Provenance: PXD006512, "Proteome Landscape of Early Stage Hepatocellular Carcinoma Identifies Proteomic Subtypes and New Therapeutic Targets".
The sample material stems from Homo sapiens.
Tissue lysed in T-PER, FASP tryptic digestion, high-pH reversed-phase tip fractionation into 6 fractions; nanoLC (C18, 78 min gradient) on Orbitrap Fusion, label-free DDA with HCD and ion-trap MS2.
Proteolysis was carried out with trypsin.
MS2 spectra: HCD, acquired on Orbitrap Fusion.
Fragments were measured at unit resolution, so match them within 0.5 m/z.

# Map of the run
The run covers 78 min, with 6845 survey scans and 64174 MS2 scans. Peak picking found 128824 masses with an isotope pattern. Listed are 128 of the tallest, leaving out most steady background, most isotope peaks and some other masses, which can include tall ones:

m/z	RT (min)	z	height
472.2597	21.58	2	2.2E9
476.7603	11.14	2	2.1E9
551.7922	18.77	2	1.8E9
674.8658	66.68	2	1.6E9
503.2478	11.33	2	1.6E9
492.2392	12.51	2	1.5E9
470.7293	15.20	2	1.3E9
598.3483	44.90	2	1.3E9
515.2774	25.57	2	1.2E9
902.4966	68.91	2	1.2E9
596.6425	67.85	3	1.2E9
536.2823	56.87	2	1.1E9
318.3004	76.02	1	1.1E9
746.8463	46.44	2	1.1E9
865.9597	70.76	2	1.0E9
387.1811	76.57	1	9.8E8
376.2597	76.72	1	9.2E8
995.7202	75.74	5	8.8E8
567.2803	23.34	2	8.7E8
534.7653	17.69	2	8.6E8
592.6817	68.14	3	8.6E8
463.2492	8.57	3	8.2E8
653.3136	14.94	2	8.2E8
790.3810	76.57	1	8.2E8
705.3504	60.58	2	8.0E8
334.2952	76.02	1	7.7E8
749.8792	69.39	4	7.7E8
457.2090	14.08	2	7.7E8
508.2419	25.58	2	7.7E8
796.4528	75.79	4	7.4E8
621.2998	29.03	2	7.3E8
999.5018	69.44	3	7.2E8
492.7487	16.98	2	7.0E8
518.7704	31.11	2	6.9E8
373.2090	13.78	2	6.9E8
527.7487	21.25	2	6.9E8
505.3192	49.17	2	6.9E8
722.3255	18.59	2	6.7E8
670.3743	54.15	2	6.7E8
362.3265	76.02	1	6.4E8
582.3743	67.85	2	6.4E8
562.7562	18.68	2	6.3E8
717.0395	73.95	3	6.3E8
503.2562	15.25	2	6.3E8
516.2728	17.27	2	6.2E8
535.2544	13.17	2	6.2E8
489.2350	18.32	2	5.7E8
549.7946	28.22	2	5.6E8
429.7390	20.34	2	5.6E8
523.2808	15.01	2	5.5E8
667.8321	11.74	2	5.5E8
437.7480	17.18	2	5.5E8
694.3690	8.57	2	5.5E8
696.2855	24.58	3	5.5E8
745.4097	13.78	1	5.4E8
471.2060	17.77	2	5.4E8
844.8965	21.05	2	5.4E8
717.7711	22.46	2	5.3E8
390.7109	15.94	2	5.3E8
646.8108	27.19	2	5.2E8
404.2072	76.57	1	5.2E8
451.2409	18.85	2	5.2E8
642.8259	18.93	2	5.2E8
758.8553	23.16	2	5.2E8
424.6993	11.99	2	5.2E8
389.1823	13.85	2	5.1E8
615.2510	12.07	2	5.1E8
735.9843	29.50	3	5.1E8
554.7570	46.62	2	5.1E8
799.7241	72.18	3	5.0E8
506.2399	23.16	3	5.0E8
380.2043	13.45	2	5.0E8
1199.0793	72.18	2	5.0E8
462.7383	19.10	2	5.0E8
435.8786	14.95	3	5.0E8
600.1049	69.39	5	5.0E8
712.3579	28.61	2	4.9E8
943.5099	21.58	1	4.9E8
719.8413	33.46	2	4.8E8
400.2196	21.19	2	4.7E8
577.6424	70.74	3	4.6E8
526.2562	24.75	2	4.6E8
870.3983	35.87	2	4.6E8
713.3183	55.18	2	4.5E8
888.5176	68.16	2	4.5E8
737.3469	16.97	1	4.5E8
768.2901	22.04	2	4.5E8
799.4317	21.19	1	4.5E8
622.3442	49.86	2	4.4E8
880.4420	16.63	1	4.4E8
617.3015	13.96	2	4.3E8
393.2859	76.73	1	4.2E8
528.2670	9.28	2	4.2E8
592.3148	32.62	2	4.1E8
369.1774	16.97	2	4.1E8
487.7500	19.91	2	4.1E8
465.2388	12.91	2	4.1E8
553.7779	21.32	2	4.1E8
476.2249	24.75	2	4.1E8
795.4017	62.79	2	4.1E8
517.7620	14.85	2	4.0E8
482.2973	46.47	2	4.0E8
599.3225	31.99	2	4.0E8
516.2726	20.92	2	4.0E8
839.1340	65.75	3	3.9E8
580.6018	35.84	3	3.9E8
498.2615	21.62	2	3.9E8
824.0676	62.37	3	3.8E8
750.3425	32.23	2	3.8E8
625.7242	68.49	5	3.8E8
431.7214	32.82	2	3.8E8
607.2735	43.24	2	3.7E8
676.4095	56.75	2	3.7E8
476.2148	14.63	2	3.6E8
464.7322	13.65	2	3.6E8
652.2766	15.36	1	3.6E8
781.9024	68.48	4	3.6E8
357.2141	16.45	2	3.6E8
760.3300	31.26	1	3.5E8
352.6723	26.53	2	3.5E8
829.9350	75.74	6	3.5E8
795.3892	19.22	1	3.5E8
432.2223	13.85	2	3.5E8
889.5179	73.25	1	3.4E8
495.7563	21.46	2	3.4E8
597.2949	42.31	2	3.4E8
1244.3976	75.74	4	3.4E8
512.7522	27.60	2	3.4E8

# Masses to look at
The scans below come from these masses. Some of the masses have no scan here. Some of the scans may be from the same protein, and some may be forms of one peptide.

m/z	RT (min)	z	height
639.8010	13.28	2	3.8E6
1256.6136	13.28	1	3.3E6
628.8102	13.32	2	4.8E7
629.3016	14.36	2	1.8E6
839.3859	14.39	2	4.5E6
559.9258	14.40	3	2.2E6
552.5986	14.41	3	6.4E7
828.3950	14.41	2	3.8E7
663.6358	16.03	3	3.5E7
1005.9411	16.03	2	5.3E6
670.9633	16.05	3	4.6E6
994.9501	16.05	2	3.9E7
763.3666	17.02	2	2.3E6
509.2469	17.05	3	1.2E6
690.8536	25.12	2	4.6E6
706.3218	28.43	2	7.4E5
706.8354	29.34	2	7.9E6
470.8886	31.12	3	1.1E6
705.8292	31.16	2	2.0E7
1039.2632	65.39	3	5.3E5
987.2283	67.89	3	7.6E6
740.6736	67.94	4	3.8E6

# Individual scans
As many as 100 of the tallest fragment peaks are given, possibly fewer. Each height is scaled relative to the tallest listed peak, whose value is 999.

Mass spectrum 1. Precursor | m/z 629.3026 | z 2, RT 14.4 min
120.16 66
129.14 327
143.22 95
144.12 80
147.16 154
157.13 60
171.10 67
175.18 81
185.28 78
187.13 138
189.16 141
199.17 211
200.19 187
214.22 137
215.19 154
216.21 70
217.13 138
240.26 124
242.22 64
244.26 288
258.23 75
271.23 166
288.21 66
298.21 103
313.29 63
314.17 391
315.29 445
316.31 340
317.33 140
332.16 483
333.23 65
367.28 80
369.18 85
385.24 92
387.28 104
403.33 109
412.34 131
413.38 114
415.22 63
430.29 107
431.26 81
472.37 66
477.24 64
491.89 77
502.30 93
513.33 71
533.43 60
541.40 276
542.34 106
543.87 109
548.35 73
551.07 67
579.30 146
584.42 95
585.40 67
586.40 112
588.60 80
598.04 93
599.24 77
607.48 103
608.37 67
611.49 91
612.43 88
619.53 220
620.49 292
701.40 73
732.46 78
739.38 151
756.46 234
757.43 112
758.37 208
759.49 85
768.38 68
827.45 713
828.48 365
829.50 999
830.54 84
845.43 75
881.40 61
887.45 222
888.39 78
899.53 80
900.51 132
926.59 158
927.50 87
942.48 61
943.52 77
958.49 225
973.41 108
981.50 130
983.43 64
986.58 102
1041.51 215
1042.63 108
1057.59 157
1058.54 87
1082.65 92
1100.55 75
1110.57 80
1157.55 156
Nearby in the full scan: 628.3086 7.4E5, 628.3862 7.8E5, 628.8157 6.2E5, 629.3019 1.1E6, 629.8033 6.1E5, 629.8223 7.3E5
Top candidate: N(deam)TDVAQSPEAPK (prob. 0.95)
Fragment ions: 129.14 = y1-18; 147.16 = y1; 189.16 = a2; 199.17 = b2-18; 217.13 = b2; 244.26 = y2; 298.21 = y3-17; 314.17 = b3-18; 315.29 = y3; 332.16 = b3; 403.33 = a4; 431.26 = b4; 502.30 = b5; 541.40 = y5; 542.34 = y5 13C; 620.49 = prec-18(2+); 739.38 = y7-17; 756.46 = y7; 757.43 = y7 13C; 827.45 = y8; 828.48 = y8 13C; 926.59 = y9; 927.50 = y9 13C; 943.52 = b9; 1041.51 = y10; 1042.63 = y10 13C

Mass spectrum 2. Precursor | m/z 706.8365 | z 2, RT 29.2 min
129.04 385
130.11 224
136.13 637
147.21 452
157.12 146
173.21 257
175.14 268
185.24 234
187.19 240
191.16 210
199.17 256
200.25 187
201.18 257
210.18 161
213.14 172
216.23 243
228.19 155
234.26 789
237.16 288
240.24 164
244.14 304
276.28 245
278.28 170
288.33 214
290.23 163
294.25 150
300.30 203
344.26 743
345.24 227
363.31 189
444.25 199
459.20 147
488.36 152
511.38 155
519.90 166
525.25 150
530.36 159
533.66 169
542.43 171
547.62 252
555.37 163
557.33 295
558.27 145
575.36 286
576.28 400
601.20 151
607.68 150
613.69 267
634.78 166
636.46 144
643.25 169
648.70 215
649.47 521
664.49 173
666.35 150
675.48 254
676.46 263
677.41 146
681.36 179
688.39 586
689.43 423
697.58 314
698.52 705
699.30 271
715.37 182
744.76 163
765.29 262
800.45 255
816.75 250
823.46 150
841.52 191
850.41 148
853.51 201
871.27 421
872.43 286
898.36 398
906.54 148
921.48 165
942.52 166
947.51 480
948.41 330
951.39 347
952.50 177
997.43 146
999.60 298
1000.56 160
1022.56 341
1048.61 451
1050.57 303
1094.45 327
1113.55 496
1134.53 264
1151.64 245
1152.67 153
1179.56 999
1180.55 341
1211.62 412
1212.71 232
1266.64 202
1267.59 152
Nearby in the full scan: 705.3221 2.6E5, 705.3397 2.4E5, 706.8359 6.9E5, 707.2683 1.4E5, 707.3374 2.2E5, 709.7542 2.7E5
Top candidate: no reliable match

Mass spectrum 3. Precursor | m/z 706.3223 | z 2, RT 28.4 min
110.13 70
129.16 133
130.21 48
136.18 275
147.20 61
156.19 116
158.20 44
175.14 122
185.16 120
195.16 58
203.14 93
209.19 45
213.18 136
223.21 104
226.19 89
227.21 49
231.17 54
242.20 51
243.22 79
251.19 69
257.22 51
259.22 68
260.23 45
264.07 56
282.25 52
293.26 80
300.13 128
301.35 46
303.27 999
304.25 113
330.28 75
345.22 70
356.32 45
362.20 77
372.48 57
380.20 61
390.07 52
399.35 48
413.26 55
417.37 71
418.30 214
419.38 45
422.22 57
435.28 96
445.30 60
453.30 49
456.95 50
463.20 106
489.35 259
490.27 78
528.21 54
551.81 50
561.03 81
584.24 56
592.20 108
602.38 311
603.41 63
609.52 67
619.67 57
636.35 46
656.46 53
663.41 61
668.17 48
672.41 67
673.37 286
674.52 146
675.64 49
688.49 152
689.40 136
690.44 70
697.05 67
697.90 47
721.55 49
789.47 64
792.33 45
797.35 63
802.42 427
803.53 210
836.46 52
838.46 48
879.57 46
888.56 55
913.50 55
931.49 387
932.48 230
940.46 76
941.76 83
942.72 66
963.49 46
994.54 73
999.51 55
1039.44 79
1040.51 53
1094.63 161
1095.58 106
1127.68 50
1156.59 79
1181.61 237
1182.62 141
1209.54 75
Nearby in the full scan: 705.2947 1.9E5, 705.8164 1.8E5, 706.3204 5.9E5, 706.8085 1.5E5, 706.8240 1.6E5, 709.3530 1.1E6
Top candidate: ETSYEEALAN(deam)QR (prob. 0.90); alternatively ETSYEEALANQ(deam)R (prob. 0.10)
Positional isomers that this scan does not fully resolve.
Fragment ions under the best match: 136.18 = immonium Y; 158.20 = y1-17; 175.14 = y1; 203.14 = a2; 213.18 = b2-18; 231.17 = b2; 300.13 = b3-18; 303.27 = y2; 418.30 = y3; 419.38 = y3 13C; 453.30 = a4; 463.20 = b4-18; 489.35 = y4; 490.27 = y4 13C; 592.20 = b5-18; 602.38 = y5; 603.41 = y5 13C; 656.46 = y6-17; 673.37 = y6; 674.52 = y6 13C; 792.33 = b7-18; 802.42 = y7; 803.53 = y7 13C; 913.50 = y8-18; 931.49 = y8; 932.48 = y8 13C; 994.54 = b9; 1094.63 = y9; 1095.58 = y9 13C; 1181.61 = y10; 1182.62 = y10 13C; 1209.54 = a11

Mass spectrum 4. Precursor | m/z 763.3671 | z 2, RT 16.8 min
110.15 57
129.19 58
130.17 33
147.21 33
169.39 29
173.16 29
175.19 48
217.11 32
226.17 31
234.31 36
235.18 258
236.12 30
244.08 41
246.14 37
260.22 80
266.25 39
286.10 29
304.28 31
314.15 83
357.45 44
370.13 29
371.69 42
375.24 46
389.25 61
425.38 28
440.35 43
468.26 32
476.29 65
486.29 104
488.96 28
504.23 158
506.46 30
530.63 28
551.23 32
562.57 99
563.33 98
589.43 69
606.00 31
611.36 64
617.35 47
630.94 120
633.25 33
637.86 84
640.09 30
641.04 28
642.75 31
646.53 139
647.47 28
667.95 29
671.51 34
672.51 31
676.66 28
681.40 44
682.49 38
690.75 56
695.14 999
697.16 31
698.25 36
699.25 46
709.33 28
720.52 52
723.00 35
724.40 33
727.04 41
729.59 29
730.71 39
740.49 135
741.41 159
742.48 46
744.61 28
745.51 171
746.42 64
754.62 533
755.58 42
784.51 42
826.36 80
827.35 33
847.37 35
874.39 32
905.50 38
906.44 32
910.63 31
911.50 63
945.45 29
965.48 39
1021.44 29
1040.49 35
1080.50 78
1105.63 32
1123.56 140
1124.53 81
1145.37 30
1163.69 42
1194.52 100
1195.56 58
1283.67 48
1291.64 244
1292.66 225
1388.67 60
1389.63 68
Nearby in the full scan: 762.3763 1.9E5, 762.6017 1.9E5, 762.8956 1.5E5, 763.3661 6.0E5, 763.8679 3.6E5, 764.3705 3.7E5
Top candidate: HPPAPAEPSSDLASK plus a sodium ion in place of a proton (+21.982 Da), site not determined (prob. 0.90)
Fragment ions: 129.19 = y1-18; 147.21 = y1; 234.31 = y2; 235.18 = b2; 304.28 = a3; 314.15 = b3-18; 375.24 = a4; 486.29 = b10(2+); 562.57 = y11(2+); 646.53 = y13(2+); 695.14 = y14(2+); 754.62 = prec-18(2+); 826.36 = y8; 827.35 = y8 13C; 1080.50 = a11; 1105.63 = y11-18; 1123.56 = y11; 1124.53 = y11 13C; 1194.52 = y12; 1195.56 = y12 13C; 1291.64 = y13; 1292.66 = b13; 1388.67 = y14

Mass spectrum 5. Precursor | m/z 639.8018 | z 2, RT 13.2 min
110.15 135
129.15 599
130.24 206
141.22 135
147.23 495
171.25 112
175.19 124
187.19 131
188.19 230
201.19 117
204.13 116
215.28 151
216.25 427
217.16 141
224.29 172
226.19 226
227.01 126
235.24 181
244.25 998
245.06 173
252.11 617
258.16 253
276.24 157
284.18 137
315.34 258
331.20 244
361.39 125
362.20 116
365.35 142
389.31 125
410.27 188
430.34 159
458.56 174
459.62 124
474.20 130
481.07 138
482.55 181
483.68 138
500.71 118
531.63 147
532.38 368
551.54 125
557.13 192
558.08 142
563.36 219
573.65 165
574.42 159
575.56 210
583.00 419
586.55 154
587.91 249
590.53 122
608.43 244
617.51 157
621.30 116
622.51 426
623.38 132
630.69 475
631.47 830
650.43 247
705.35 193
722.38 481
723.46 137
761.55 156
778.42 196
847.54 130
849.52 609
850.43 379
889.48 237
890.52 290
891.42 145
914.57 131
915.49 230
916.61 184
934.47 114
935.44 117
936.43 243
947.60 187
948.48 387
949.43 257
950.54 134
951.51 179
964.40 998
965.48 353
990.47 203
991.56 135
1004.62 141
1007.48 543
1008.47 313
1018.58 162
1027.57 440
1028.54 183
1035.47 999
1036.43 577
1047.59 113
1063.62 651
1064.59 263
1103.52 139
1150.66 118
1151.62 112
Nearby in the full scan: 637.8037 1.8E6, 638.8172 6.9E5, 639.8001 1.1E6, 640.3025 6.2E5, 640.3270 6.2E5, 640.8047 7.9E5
Relative to scan 1, this peptide measures about 21.00 Da heavier. Recurring here: scan 1's y1, y2 and y3. Shifted by that mass: scan 1's b9 to 964.40.
Top candidate: NTDVAQSPEAPK with a sodium ion in place of a proton (+21.982 Da); the site is not settled (prob. 0.90)
Fragment ions: 129.15 = y1-18; 147.23 = y1; 188.19 = a2; 216.25 = b2; 244.25 = y2; 315.34 = y3; 331.20 = b3; 430.34 = b4; 532.38 = y10(2+); 563.36 = y5; 583.00 = y11(2+); 630.69 = prec-18(2+); 650.43 = y6; 778.42 = y7; 849.52 = y8; 850.43 = y8 13C; 948.48 = y9; 949.43 = y9 13C; 964.40 = b9; 965.48 = b9 13C; 1035.47 = b10; 1036.43 = b10 13C; 1063.62 = y10; 1064.59 = y10 13C

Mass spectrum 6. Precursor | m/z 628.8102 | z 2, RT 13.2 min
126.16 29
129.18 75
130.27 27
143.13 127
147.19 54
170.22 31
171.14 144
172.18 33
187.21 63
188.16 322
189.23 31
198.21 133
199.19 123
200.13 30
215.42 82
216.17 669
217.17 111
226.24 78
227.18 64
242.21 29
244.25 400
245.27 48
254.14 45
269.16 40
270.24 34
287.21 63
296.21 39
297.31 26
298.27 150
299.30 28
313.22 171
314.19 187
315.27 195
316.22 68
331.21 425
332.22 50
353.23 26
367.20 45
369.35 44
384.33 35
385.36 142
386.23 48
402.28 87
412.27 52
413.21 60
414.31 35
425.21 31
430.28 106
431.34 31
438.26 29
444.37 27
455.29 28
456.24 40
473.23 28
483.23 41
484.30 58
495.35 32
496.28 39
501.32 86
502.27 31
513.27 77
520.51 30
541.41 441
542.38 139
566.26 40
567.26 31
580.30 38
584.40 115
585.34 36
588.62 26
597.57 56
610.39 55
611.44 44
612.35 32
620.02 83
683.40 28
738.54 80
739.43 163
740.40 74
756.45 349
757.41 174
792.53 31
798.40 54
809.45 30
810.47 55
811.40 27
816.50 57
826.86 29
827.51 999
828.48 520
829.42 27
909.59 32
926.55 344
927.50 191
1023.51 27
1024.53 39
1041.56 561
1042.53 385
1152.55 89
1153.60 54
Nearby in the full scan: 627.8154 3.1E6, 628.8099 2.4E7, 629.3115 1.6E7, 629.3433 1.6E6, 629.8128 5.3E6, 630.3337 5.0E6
Compared with scan 1, the neutral mass is about 0.98 Da lighter. Shared peaks include scan 1's y1, y2, y3, y5, y7, y8, y9 and y10.
Top candidate: NTDVAQSPEAPK (prob. 0.99)
Fragment ions: 129.18 = y1-18; 147.19 = y1; 188.16 = a2; 198.21 = b2-18; 216.17 = b2; 226.24 = y2-18; 244.25 = y2; 298.27 = y3-17; 313.22 = b3-18; 314.19 = b3-17; 315.27 = y3; 331.21 = b3; 402.28 = a4; 412.27 = b4-18; 413.21 = b4-17; 430.28 = b4; 431.34 = b4 13C; 444.37 = y4; 473.23 = a5; 483.23 = b5-18; 484.30 = b5-17; 501.32 = b5; 502.27 = b5 13C; 541.41 = y5; 542.38 = y5 13C; 610.39 = y6-18; 620.02 = prec-18(2+); 739.43 = y7-17; 740.40 = y7-17 13C; 756.45 = y7; 757.41 = y7 13C; 809.45 = y8-18; 810.47 = y8-17; 811.40 = y8-17 13C; 827.51 = y8; 828.48 = y8 13C; 909.59 = y9-17; 926.55 = y9; 927.50 = y9 13C; 1023.51 = y10-18; 1024.53 = y10-17; 1041.56 = y10; 1042.53 = y10 13C

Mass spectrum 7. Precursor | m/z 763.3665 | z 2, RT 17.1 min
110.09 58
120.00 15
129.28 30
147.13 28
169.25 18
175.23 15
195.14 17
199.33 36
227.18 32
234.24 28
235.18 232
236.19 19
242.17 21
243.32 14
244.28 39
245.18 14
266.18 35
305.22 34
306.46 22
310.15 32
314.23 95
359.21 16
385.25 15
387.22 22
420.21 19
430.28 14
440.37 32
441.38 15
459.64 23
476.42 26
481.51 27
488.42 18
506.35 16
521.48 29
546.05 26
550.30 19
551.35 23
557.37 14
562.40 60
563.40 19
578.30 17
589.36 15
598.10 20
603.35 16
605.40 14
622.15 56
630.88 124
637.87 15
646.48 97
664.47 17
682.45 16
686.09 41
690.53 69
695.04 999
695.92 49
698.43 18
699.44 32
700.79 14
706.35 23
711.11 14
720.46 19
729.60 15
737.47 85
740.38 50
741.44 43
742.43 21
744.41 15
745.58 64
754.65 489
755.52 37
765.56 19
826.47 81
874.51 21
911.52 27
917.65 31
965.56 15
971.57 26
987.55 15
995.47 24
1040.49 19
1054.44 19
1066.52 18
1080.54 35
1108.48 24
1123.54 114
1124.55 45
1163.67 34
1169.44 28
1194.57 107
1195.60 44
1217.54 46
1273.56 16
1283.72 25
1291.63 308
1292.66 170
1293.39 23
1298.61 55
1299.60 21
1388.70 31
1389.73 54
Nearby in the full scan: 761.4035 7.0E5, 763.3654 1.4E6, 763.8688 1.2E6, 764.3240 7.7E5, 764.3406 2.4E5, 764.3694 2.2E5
Same precursor as scan 4 and at about the same time. Shared peaks include scan 4's y8, y11, y11(2+), y12, y13, y13(2+), y14 and y14(2+).
Top candidate: HPPAPAEPSSDLASK and a sodium ion in place of a proton (+21.982 Da), position not fixed by the fragments (prob. 0.90)
Fragment ions: 147.13 = y1; 234.24 = y2; 235.18 = b2; 305.22 = y3; 314.23 = b3-18; 562.40 = y11(2+); 646.48 = y13(2+); 695.04 = y14(2+); 754.65 = prec-18(2+); 826.47 = y8; 971.57 = b10; 1080.54 = a11; 1108.48 = b11; 1123.54 = y11; 1124.55 = y11 13C; 1194.57 = y12; 1195.60 = y12 13C; 1291.63 = y13; 1292.66 = b13; 1388.70 = y14

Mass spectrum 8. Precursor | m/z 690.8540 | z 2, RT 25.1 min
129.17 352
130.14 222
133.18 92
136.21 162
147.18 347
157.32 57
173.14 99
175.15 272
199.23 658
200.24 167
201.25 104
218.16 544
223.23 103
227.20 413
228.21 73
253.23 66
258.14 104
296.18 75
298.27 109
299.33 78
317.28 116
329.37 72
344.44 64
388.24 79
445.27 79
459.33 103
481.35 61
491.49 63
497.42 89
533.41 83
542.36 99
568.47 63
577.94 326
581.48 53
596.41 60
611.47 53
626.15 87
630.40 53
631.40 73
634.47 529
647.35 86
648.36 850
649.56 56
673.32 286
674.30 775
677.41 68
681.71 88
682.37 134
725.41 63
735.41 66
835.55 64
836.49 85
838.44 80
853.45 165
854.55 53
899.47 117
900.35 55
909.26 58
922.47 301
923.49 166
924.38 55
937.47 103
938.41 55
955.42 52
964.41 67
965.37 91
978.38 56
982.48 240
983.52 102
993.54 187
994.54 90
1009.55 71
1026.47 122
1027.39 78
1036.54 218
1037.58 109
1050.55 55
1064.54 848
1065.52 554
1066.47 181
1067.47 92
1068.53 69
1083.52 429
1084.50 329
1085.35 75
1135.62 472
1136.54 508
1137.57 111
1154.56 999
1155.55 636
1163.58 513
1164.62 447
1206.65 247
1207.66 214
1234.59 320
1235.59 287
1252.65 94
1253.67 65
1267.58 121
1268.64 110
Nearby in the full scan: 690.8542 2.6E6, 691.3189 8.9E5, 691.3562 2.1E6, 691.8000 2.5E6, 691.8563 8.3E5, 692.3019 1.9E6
Top candidate: LLATEQEDAAVAK and a sodium ion in place of a proton (+21.982 Da), position not fixed by the fragments (prob. 0.90)
Fragment ions: 129.17 = y1-18; 147.18 = y1; 199.23 = a2; 218.16 = y2; 227.20 = b2; 298.27 = b3; 317.28 = y3; 388.24 = y4; 459.33 = y5; 542.36 = y10(2+); 577.94 = y11(2+); 596.41 = y6; 634.47 = y12(2+); 681.71 = prec-18(2+); 725.41 = y7; 835.55 = y8-18; 853.45 = y8; 854.55 = y8 13C; 922.47 = b8; 923.49 = b8 13C; 964.41 = y9-18; 982.48 = y9; 983.52 = y9 13C; 993.54 = b9; 994.54 = b9 13C; 1036.54 = a10; 1064.54 = b10; 1065.52 = b10 13C; 1083.52 = y10; 1084.50 = y10 13C; 1154.56 = y11; 1155.55 = y11 13C; 1163.58 = b11; 1164.62 = b11 13C; 1206.65 = a12; 1234.59 = b12; 1235.59 = b12 13C; 1267.58 = y12; 1268.64 = y12 13C

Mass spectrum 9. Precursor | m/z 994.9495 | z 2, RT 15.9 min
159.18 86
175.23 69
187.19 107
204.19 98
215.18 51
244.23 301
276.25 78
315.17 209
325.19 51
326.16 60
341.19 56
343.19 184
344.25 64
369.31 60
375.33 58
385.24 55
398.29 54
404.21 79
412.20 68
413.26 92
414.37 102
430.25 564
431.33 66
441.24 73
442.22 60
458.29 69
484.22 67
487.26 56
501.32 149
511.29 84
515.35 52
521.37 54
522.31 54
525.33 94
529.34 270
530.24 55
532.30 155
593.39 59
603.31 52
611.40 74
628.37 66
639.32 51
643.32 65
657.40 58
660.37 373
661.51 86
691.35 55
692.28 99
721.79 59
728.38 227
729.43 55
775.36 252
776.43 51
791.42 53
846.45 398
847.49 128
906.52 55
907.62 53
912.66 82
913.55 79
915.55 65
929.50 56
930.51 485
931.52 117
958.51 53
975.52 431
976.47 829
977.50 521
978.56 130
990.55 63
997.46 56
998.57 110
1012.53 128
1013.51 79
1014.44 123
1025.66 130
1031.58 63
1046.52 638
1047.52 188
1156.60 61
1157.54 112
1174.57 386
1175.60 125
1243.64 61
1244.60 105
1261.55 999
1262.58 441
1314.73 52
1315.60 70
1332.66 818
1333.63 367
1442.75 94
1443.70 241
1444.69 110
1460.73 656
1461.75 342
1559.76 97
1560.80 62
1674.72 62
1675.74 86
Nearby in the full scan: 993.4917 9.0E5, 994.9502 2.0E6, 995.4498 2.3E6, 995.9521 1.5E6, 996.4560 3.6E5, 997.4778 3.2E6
Top candidate: DAQDVQASQAEADQQQTR (prob. 0.99)
Fragment ions: 159.18 = a2; 175.23 = y1; 187.19 = b2; 276.25 = y2; 315.17 = b3; 404.21 = y3; 412.20 = b4-18; 413.26 = b4-17; 430.25 = b4; 431.33 = b4 13C; 501.32 = a5; 511.29 = b5-18; 515.35 = y4-17; 529.34 = b5; 530.24 = b5 13C; 532.30 = y4; 639.32 = b6-18; 643.32 = y5-17; 657.40 = b6; 660.37 = y5; 661.51 = y5 13C; 728.38 = b7; 729.43 = b7 13C; 775.36 = y6; 776.43 = y6 13C; 846.45 = y7; 847.49 = y7 13C; 915.55 = a9; 958.51 = y8-17; 975.52 = y8; 997.46 = b10-17; 1014.44 = b10; 1046.52 = y9; 1047.52 = y9 13C; 1156.60 = y10-18; 1157.54 = y10-17; 1174.57 = y10; 1175.60 = y10 13C; 1243.64 = y11-18; 1244.60 = y11-17; 1261.55 = y11; 1262.58 = y11 13C; 1314.73 = y12-18; 1315.60 = y12-17; 1332.66 = y12; 1333.63 = y12 13C; 1442.75 = y13-18; 1443.70 = y13-17; 1444.69 = y13-17 13C; 1460.73 = y13; 1461.75 = y13 13C; 1559.76 = y14; 1560.80 = y14 13C; 1674.72 = y15

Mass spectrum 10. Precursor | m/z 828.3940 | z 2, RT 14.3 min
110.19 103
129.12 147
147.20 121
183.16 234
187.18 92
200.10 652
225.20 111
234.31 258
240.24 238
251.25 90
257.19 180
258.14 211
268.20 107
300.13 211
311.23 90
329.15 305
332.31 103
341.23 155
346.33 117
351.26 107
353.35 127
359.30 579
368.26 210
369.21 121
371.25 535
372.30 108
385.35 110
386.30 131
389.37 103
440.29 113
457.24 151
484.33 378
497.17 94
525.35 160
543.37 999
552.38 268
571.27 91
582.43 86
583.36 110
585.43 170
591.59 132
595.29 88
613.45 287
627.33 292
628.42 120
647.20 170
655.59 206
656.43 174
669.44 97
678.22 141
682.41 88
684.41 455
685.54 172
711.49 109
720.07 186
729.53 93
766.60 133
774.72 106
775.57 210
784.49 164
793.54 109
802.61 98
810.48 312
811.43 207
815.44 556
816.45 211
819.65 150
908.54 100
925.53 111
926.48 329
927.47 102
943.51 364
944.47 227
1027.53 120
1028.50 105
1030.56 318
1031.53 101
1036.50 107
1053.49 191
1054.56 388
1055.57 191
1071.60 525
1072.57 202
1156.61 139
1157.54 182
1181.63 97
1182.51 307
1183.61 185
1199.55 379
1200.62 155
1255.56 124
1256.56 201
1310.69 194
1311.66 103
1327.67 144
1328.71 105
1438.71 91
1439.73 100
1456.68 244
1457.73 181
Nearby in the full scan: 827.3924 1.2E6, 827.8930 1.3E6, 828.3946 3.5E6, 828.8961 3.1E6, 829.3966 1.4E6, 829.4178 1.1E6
Top candidate: AQEQQQQMAELHSK (prob. 0.99)
Fragment ions: 110.19 = immonium H; 129.12 = y1-18; 147.20 = y1; 183.16 = b2-17; 200.10 = b2; 234.31 = y2; 311.23 = b3-18; 329.15 = b3; 371.25 = y3; 372.30 = y3 13C; 440.29 = b4-17; 457.24 = b4; 484.33 = y4; 585.43 = b5; 613.45 = y5; 684.41 = y6; 685.54 = y6 13C; 815.44 = y7; 816.45 = y7 13C; 819.65 = prec-18(2+); 925.53 = y8-18; 926.48 = y8-17; 927.47 = y8-17 13C; 943.51 = y8; 944.47 = y8 13C; 1054.56 = y9-17; 1055.57 = y9-17 13C; 1071.60 = y9; 1072.57 = y9 13C; 1181.63 = y10-18; 1199.55 = y10; 1200.62 = y10 13C; 1310.69 = y11-17; 1311.66 = y11-17 13C; 1327.67 = y11; 1328.71 = y11 13C; 1438.71 = y12-18; 1439.73 = y12-17; 1456.68 = y12; 1457.73 = y12 13C

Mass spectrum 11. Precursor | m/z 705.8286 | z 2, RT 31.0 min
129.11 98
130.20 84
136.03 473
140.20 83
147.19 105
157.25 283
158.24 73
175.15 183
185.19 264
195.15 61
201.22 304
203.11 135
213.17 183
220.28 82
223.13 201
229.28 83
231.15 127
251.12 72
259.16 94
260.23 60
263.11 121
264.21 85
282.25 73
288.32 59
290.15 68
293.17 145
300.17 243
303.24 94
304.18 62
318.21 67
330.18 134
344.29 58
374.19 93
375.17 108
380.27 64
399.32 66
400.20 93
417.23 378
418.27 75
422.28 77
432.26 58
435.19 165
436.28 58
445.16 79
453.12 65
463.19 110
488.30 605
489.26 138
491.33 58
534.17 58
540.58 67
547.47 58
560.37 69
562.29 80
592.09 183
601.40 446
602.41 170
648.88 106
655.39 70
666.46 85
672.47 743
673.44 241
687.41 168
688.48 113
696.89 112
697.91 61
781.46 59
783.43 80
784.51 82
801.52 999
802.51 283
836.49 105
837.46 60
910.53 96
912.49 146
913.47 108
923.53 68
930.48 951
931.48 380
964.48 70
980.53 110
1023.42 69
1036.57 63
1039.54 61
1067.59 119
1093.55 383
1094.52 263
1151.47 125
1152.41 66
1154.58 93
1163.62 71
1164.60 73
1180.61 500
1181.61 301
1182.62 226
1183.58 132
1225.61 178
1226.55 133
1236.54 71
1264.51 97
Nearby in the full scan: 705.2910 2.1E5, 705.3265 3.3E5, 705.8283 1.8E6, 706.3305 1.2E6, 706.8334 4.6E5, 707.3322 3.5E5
Compared with scan 3, this peptide measures about 0.99 Da lighter. Recurring here: that scan's b2, y1 and y2.
Top candidate: ETSYEEALANQR (prob. 0.99)
Fragment ions: 136.03 = immonium Y; 175.15 = y1; 203.11 = a2; 213.17 = b2-18; 231.15 = b2; 290.15 = a3; 300.17 = b3-18; 303.24 = y2; 318.21 = b3; 399.32 = y3-18; 400.20 = y3-17; 417.23 = y3; 418.27 = y3 13C; 463.19 = b4-18; 488.30 = y4; 489.26 = y4 13C; 547.47 = y9(2+); 601.40 = y5; 602.41 = y5 13C; 655.39 = y6-17; 672.47 = y6; 673.44 = y6 13C; 696.89 = prec-18(2+); 783.43 = y7-18; 801.52 = y7; 802.51 = y7 13C; 912.49 = y8-18; 923.53 = b8; 930.48 = y8; 931.48 = y8 13C; 1093.55 = y9; 1094.52 = y9 13C; 1163.62 = y10-17; 1180.61 = y10; 1181.61 = y10 13C; 1236.54 = b11

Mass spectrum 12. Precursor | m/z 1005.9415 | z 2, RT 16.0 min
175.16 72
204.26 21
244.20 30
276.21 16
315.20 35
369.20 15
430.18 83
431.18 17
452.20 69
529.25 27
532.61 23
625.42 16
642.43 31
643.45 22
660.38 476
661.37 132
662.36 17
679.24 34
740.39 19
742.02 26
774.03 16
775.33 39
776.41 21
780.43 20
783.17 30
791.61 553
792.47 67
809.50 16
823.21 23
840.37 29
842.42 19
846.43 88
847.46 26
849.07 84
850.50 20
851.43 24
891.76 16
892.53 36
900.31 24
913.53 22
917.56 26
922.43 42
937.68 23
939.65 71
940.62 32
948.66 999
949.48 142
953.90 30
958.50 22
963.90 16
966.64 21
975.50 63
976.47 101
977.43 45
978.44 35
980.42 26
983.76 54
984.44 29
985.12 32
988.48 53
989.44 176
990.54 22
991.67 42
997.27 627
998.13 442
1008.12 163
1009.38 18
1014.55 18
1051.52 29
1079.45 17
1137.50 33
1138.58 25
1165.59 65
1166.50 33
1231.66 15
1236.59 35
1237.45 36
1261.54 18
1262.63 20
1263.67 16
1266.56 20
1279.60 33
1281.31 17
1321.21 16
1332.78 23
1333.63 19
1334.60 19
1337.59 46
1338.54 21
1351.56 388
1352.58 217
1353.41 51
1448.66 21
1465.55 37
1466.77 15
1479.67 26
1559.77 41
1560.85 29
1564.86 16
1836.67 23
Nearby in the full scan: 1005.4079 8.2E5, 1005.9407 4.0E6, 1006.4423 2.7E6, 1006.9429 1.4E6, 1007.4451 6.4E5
Relative to scan 9, the neutral mass is about 21.98 Da heavier. The peaks in common include that scan's y1, y2, y5, y6, y7, y8, y12 and y14. Shifted by that mass: scan 9's b4 to 452.20, b6 to 679.24.
Top candidate: DAQDVQASQAEADQQQTR with a sodium ion in place of a proton (+21.982 Da) (unlocalised) (prob. 0.90)
Fragment ions: 175.16 = y1; 276.21 = y2; 315.20 = b3; 452.20 = b4; 642.43 = y5-18; 660.38 = y5; 679.24 = b6; 775.33 = y6; 776.41 = y6 13C; 846.43 = y7; 847.46 = y7 13C; 849.07 = y15(2+); 948.66 = y17(2+); 958.50 = y8-17; 975.50 = y8; 997.27 = prec-18(2+); 1137.50 = a11; 1165.59 = b11; 1166.50 = b11 13C; 1236.59 = b12; 1332.78 = y12; 1351.56 = b13; 1352.58 = b13 13C; 1479.67 = b14; 1559.77 = y14; 1560.85 = y14 13C; 1836.67 = b17

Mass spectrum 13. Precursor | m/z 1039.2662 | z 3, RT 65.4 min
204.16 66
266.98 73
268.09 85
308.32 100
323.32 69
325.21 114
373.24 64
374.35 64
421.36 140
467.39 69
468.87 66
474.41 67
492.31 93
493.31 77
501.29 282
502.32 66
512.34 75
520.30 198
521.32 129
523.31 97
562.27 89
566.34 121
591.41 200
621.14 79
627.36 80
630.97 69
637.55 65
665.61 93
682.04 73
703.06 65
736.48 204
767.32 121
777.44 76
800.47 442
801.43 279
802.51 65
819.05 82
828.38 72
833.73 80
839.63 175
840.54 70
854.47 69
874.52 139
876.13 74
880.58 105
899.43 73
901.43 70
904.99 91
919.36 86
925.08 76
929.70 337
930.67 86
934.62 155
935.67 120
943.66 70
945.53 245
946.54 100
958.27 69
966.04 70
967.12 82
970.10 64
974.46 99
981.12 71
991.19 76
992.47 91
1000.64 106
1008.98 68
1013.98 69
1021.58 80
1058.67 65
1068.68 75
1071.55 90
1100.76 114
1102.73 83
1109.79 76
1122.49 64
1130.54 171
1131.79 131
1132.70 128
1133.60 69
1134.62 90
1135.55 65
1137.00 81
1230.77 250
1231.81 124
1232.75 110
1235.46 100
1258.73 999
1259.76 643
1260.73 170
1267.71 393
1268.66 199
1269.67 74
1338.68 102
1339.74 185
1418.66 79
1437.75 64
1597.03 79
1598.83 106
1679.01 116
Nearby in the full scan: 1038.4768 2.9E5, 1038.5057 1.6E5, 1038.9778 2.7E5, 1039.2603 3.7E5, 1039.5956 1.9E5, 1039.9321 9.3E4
Top candidate: RAPAVAVAPTPVQPPIIVAPVATVPAMPQEK (prob. 0.99)
Fragment ions: 325.21 = b3; 501.29 = y4; 502.32 = y4 13C; 566.34 = b6; 736.48 = b8; 800.47 = y7; 801.43 = y7 13C; 880.58 = b18-18(2+); 899.43 = y8; 925.08 = b19(2+); 929.70 = y18(2+); 934.62 = b10; 1000.64 = y9; 1058.67 = b22(2+); 1071.55 = y10; 1102.73 = a12; 1230.77 = a13; 1258.73 = b13; 1259.76 = b13 13C; 1267.71 = y12; 1268.66 = y12 13C; 1338.68 = y13; 1437.75 = y14; 1679.01 = b17

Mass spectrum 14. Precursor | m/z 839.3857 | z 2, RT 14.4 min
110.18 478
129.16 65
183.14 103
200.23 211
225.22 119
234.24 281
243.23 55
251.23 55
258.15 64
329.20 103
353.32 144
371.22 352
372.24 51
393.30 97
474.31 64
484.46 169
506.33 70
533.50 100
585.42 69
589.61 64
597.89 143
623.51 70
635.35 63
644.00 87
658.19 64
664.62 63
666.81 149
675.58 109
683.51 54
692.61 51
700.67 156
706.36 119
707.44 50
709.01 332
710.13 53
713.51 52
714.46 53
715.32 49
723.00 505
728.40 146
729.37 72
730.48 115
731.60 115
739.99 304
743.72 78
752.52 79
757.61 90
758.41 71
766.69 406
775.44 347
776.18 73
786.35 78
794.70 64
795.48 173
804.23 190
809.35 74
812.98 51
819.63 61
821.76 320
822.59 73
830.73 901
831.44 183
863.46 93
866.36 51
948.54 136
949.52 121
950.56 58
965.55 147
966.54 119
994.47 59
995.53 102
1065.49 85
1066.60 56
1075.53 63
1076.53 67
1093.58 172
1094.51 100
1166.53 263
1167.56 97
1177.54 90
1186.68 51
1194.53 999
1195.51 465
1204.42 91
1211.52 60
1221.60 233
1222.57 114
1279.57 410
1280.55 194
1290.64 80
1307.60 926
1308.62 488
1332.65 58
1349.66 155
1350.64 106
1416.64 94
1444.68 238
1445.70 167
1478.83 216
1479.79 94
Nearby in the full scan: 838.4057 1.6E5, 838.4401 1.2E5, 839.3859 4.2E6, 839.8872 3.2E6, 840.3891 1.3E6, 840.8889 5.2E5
Compared with scan 10, this peptide measures about 21.98 Da heavier. Recurring here: that scan's b2, b3, b5, y2, y3 and y4. Moved by the same mass: that scan's y5 to 635.35, y6 to 706.36, y8 to 965.55, y9 to 1093.58, y10 to 1221.60.
Top candidate: AQEQQQQMAELHSK plus a sodium ion in place of a proton (+21.982 Da), site not determined (prob. 0.90)
Fragment ions: 110.18 = immonium H; 129.16 = y1-18; 183.14 = b2-17; 200.23 = b2; 234.24 = y2; 329.20 = b3; 353.32 = y3-18; 371.22 = y3; 372.24 = y3 13C; 474.31 = y8-18(2+); 484.46 = y4; 585.42 = b5; 635.35 = y5; 675.58 = y11(2+); 706.36 = y6; 707.44 = y6 13C; 713.51 = b6; 723.00 = b12(2+); 739.99 = y12(2+); 766.69 = b13(2+); 830.73 = prec-18(2+); 948.54 = y8-17; 965.55 = y8; 1075.53 = y9-18; 1076.53 = y9-17; 1093.58 = y9; 1094.51 = y9 13C; 1166.53 = a10; 1177.54 = b10-17; 1194.53 = b10; 1195.51 = b10 13C; 1221.60 = y10; 1222.57 = y10 13C; 1290.64 = b11-17; 1307.60 = b11; 1308.62 = b11 13C; 1332.65 = y11-17; 1349.66 = y11; 1350.64 = y11 13C; 1416.64 = a12; 1444.68 = b12; 1445.70 = b12 13C; 1478.83 = y12; 1479.79 = y12 13C

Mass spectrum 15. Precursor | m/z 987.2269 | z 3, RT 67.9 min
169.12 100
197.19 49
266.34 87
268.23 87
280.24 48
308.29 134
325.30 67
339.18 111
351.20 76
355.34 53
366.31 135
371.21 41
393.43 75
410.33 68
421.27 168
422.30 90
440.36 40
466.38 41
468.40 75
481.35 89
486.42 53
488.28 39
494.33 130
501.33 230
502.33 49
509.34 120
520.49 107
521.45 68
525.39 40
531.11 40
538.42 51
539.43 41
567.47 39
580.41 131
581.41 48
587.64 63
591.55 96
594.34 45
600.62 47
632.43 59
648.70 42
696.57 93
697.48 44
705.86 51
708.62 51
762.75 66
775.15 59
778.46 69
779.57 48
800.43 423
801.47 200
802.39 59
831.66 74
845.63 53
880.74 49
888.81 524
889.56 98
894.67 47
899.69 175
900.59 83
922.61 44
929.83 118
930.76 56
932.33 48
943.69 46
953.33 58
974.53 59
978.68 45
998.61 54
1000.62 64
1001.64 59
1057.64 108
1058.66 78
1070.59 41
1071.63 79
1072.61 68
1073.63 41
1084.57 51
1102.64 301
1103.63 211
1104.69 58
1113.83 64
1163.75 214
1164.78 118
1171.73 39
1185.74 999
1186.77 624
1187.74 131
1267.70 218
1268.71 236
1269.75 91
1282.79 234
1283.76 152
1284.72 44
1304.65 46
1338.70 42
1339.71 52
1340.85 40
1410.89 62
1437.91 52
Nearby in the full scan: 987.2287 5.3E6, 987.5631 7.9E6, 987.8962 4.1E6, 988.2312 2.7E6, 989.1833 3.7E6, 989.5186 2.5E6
Against scan 13, this peptide measures about 156.12 Da lighter. The peaks in common include that scan's y4, y7, y8, y9, y12, y13, y14 and y18(2+). Shifted by that mass: scan 13's b3 to 169.12 (b2 here), b6 to 410.33 (b5 here), b8 to 580.41 (b7 here), b10 to 778.46 (b9 here), b13 to 1102.64 (b12 here).
Top candidate: APAVAVAPTPVQPPIIVAPVATVPAMPQEK (prob. 0.99)
Fragment ions: 169.12 = b2; 339.18 = b4; 410.33 = b5; 481.35 = a6; 501.33 = y4; 502.33 = y4 13C; 509.34 = b6; 580.41 = b7; 581.41 = b7 13C; 632.43 = y5; 696.57 = b15-18(2+); 778.46 = b9; 800.43 = y7; 801.47 = y7 13C; 899.69 = y8; 900.59 = y8 13C; 929.83 = y18(2+); 974.53 = b11; 1000.62 = y9; 1102.64 = b12; 1103.63 = b12 13C; 1171.73 = a13; 1267.70 = y12; 1268.71 = a14; 1338.70 = y13; 1437.91 = y14

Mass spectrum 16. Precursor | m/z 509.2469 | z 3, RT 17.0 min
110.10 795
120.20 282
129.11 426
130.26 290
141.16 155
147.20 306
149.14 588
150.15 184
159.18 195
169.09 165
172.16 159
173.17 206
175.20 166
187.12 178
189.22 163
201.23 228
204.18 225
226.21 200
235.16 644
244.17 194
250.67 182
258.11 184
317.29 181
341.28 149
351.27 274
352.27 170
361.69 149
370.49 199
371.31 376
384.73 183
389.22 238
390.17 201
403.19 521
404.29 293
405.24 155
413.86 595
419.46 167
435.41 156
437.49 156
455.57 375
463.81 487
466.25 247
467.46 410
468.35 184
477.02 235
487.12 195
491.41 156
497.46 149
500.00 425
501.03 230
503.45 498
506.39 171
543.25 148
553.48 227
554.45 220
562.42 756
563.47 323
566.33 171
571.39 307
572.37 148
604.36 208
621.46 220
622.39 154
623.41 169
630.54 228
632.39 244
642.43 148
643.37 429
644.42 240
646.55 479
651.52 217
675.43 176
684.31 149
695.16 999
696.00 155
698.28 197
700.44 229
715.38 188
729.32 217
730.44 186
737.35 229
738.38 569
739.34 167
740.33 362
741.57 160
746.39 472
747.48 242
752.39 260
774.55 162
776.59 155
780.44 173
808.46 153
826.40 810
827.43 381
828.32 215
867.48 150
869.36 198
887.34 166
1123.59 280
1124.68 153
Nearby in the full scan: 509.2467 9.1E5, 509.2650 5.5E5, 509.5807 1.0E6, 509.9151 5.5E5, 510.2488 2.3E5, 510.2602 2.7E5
Same neutral mass as scan 7, in a different charge state and at about the same time. Shared peaks include scan 7's b2, y1, y8, y11, y11(2+), y13(2+) and y14(2+).
Top candidate: HPPAPAEPSSDLASK + a sodium ion in place of a proton (+21.982 Da) (site open) (prob. 0.90)
Fragment ions: 110.10 = immonium H; 129.11 = y1-18; 147.20 = y1; 235.16 = b2; 250.67 = b5(2+); 403.19 = b4; 413.86 = y8(2+); 503.45 = prec-18(3+); 562.42 = y11(2+); 571.39 = b6; 572.37 = b6 13C; 642.43 = y6; 646.55 = y13(2+); 695.16 = y14(2+); 700.44 = b7; 729.32 = y7; 826.40 = y8; 827.43 = y8 13C; 1123.59 = y11; 1124.68 = y11 13C

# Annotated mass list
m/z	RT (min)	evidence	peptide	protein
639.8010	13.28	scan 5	NTDVAQSPEAPK plus a sodium ion in place of a proton (+21.982 Da), site not determined	RRBP1
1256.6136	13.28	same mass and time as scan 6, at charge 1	NTDVAQSPEAPK	RRBP1
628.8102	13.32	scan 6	NTDVAQSPEAPK	RRBP1
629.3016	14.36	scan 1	N(deam)TDVAQSPEAPK	RRBP1
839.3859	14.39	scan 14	AQEQQQQMAELHSK, carrying a sodium ion in place of a proton (+21.982 Da) at an undetermined site	RRBP1
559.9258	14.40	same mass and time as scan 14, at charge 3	AQEQQQQMAELHSK, carrying a sodium ion in place of a proton (+21.982 Da) at an undetermined site	RRBP1
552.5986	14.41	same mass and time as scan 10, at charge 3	AQEQQQQMAELHSK	RRBP1
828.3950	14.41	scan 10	AQEQQQQMAELHSK	RRBP1
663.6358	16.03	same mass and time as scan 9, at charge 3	DAQDVQASQAEADQQQTR	RRBP1
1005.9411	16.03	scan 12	DAQDVQASQAEADQQQTR with a sodium ion in place of a proton (+21.982 Da); the site is not settled	RRBP1
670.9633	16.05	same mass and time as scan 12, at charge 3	DAQDVQASQAEADQQQTR + a sodium ion in place of a proton (+21.982 Da) (site open)	RRBP1
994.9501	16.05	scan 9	DAQDVQASQAEADQQQTR	RRBP1
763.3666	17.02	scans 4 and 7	HPPAPAEPSSDLASK plus a sodium ion in place of a proton (+21.982 Da), site not determined	RRBP1
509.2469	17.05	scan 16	HPPAPAEPSSDLASK, carrying a sodium ion in place of a proton (+21.982 Da) at an undetermined site	RRBP1
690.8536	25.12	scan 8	LLATEQEDAAVAK with a sodium ion in place of a proton (+21.982 Da); the site is not settled	RRBP1
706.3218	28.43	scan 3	ETSYEEALAN(deam)QR (site uncertain)	RRBP1
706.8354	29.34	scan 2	unknown	-
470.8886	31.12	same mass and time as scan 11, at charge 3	ETSYEEALANQR	RRBP1
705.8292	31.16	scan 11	ETSYEEALANQR	RRBP1
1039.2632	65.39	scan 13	RAPAVAVAPTPVQPPIIVAPVATVPAMPQEK	RRBP1
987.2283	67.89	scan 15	APAVAVAPTPVQPPIIVAPVATVPAMPQEK	RRBP1
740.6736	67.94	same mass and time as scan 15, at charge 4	APAVAVAPTPVQPPIIVAPVATVPAMPQEK	RRBP1

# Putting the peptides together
- Scans 1, 3, 4, 5, 6, 7, 8, 9, 10, 11, 12, 13, 14, 15 and 16: 8 peptides of Ribosome-binding protein 1 (RRBP1, Q9P2E9). These scans cover residues 35-46, 101-131, 609-620, 708-720, 908-921, 971-988 and 1099-1113 of its 1410 residues.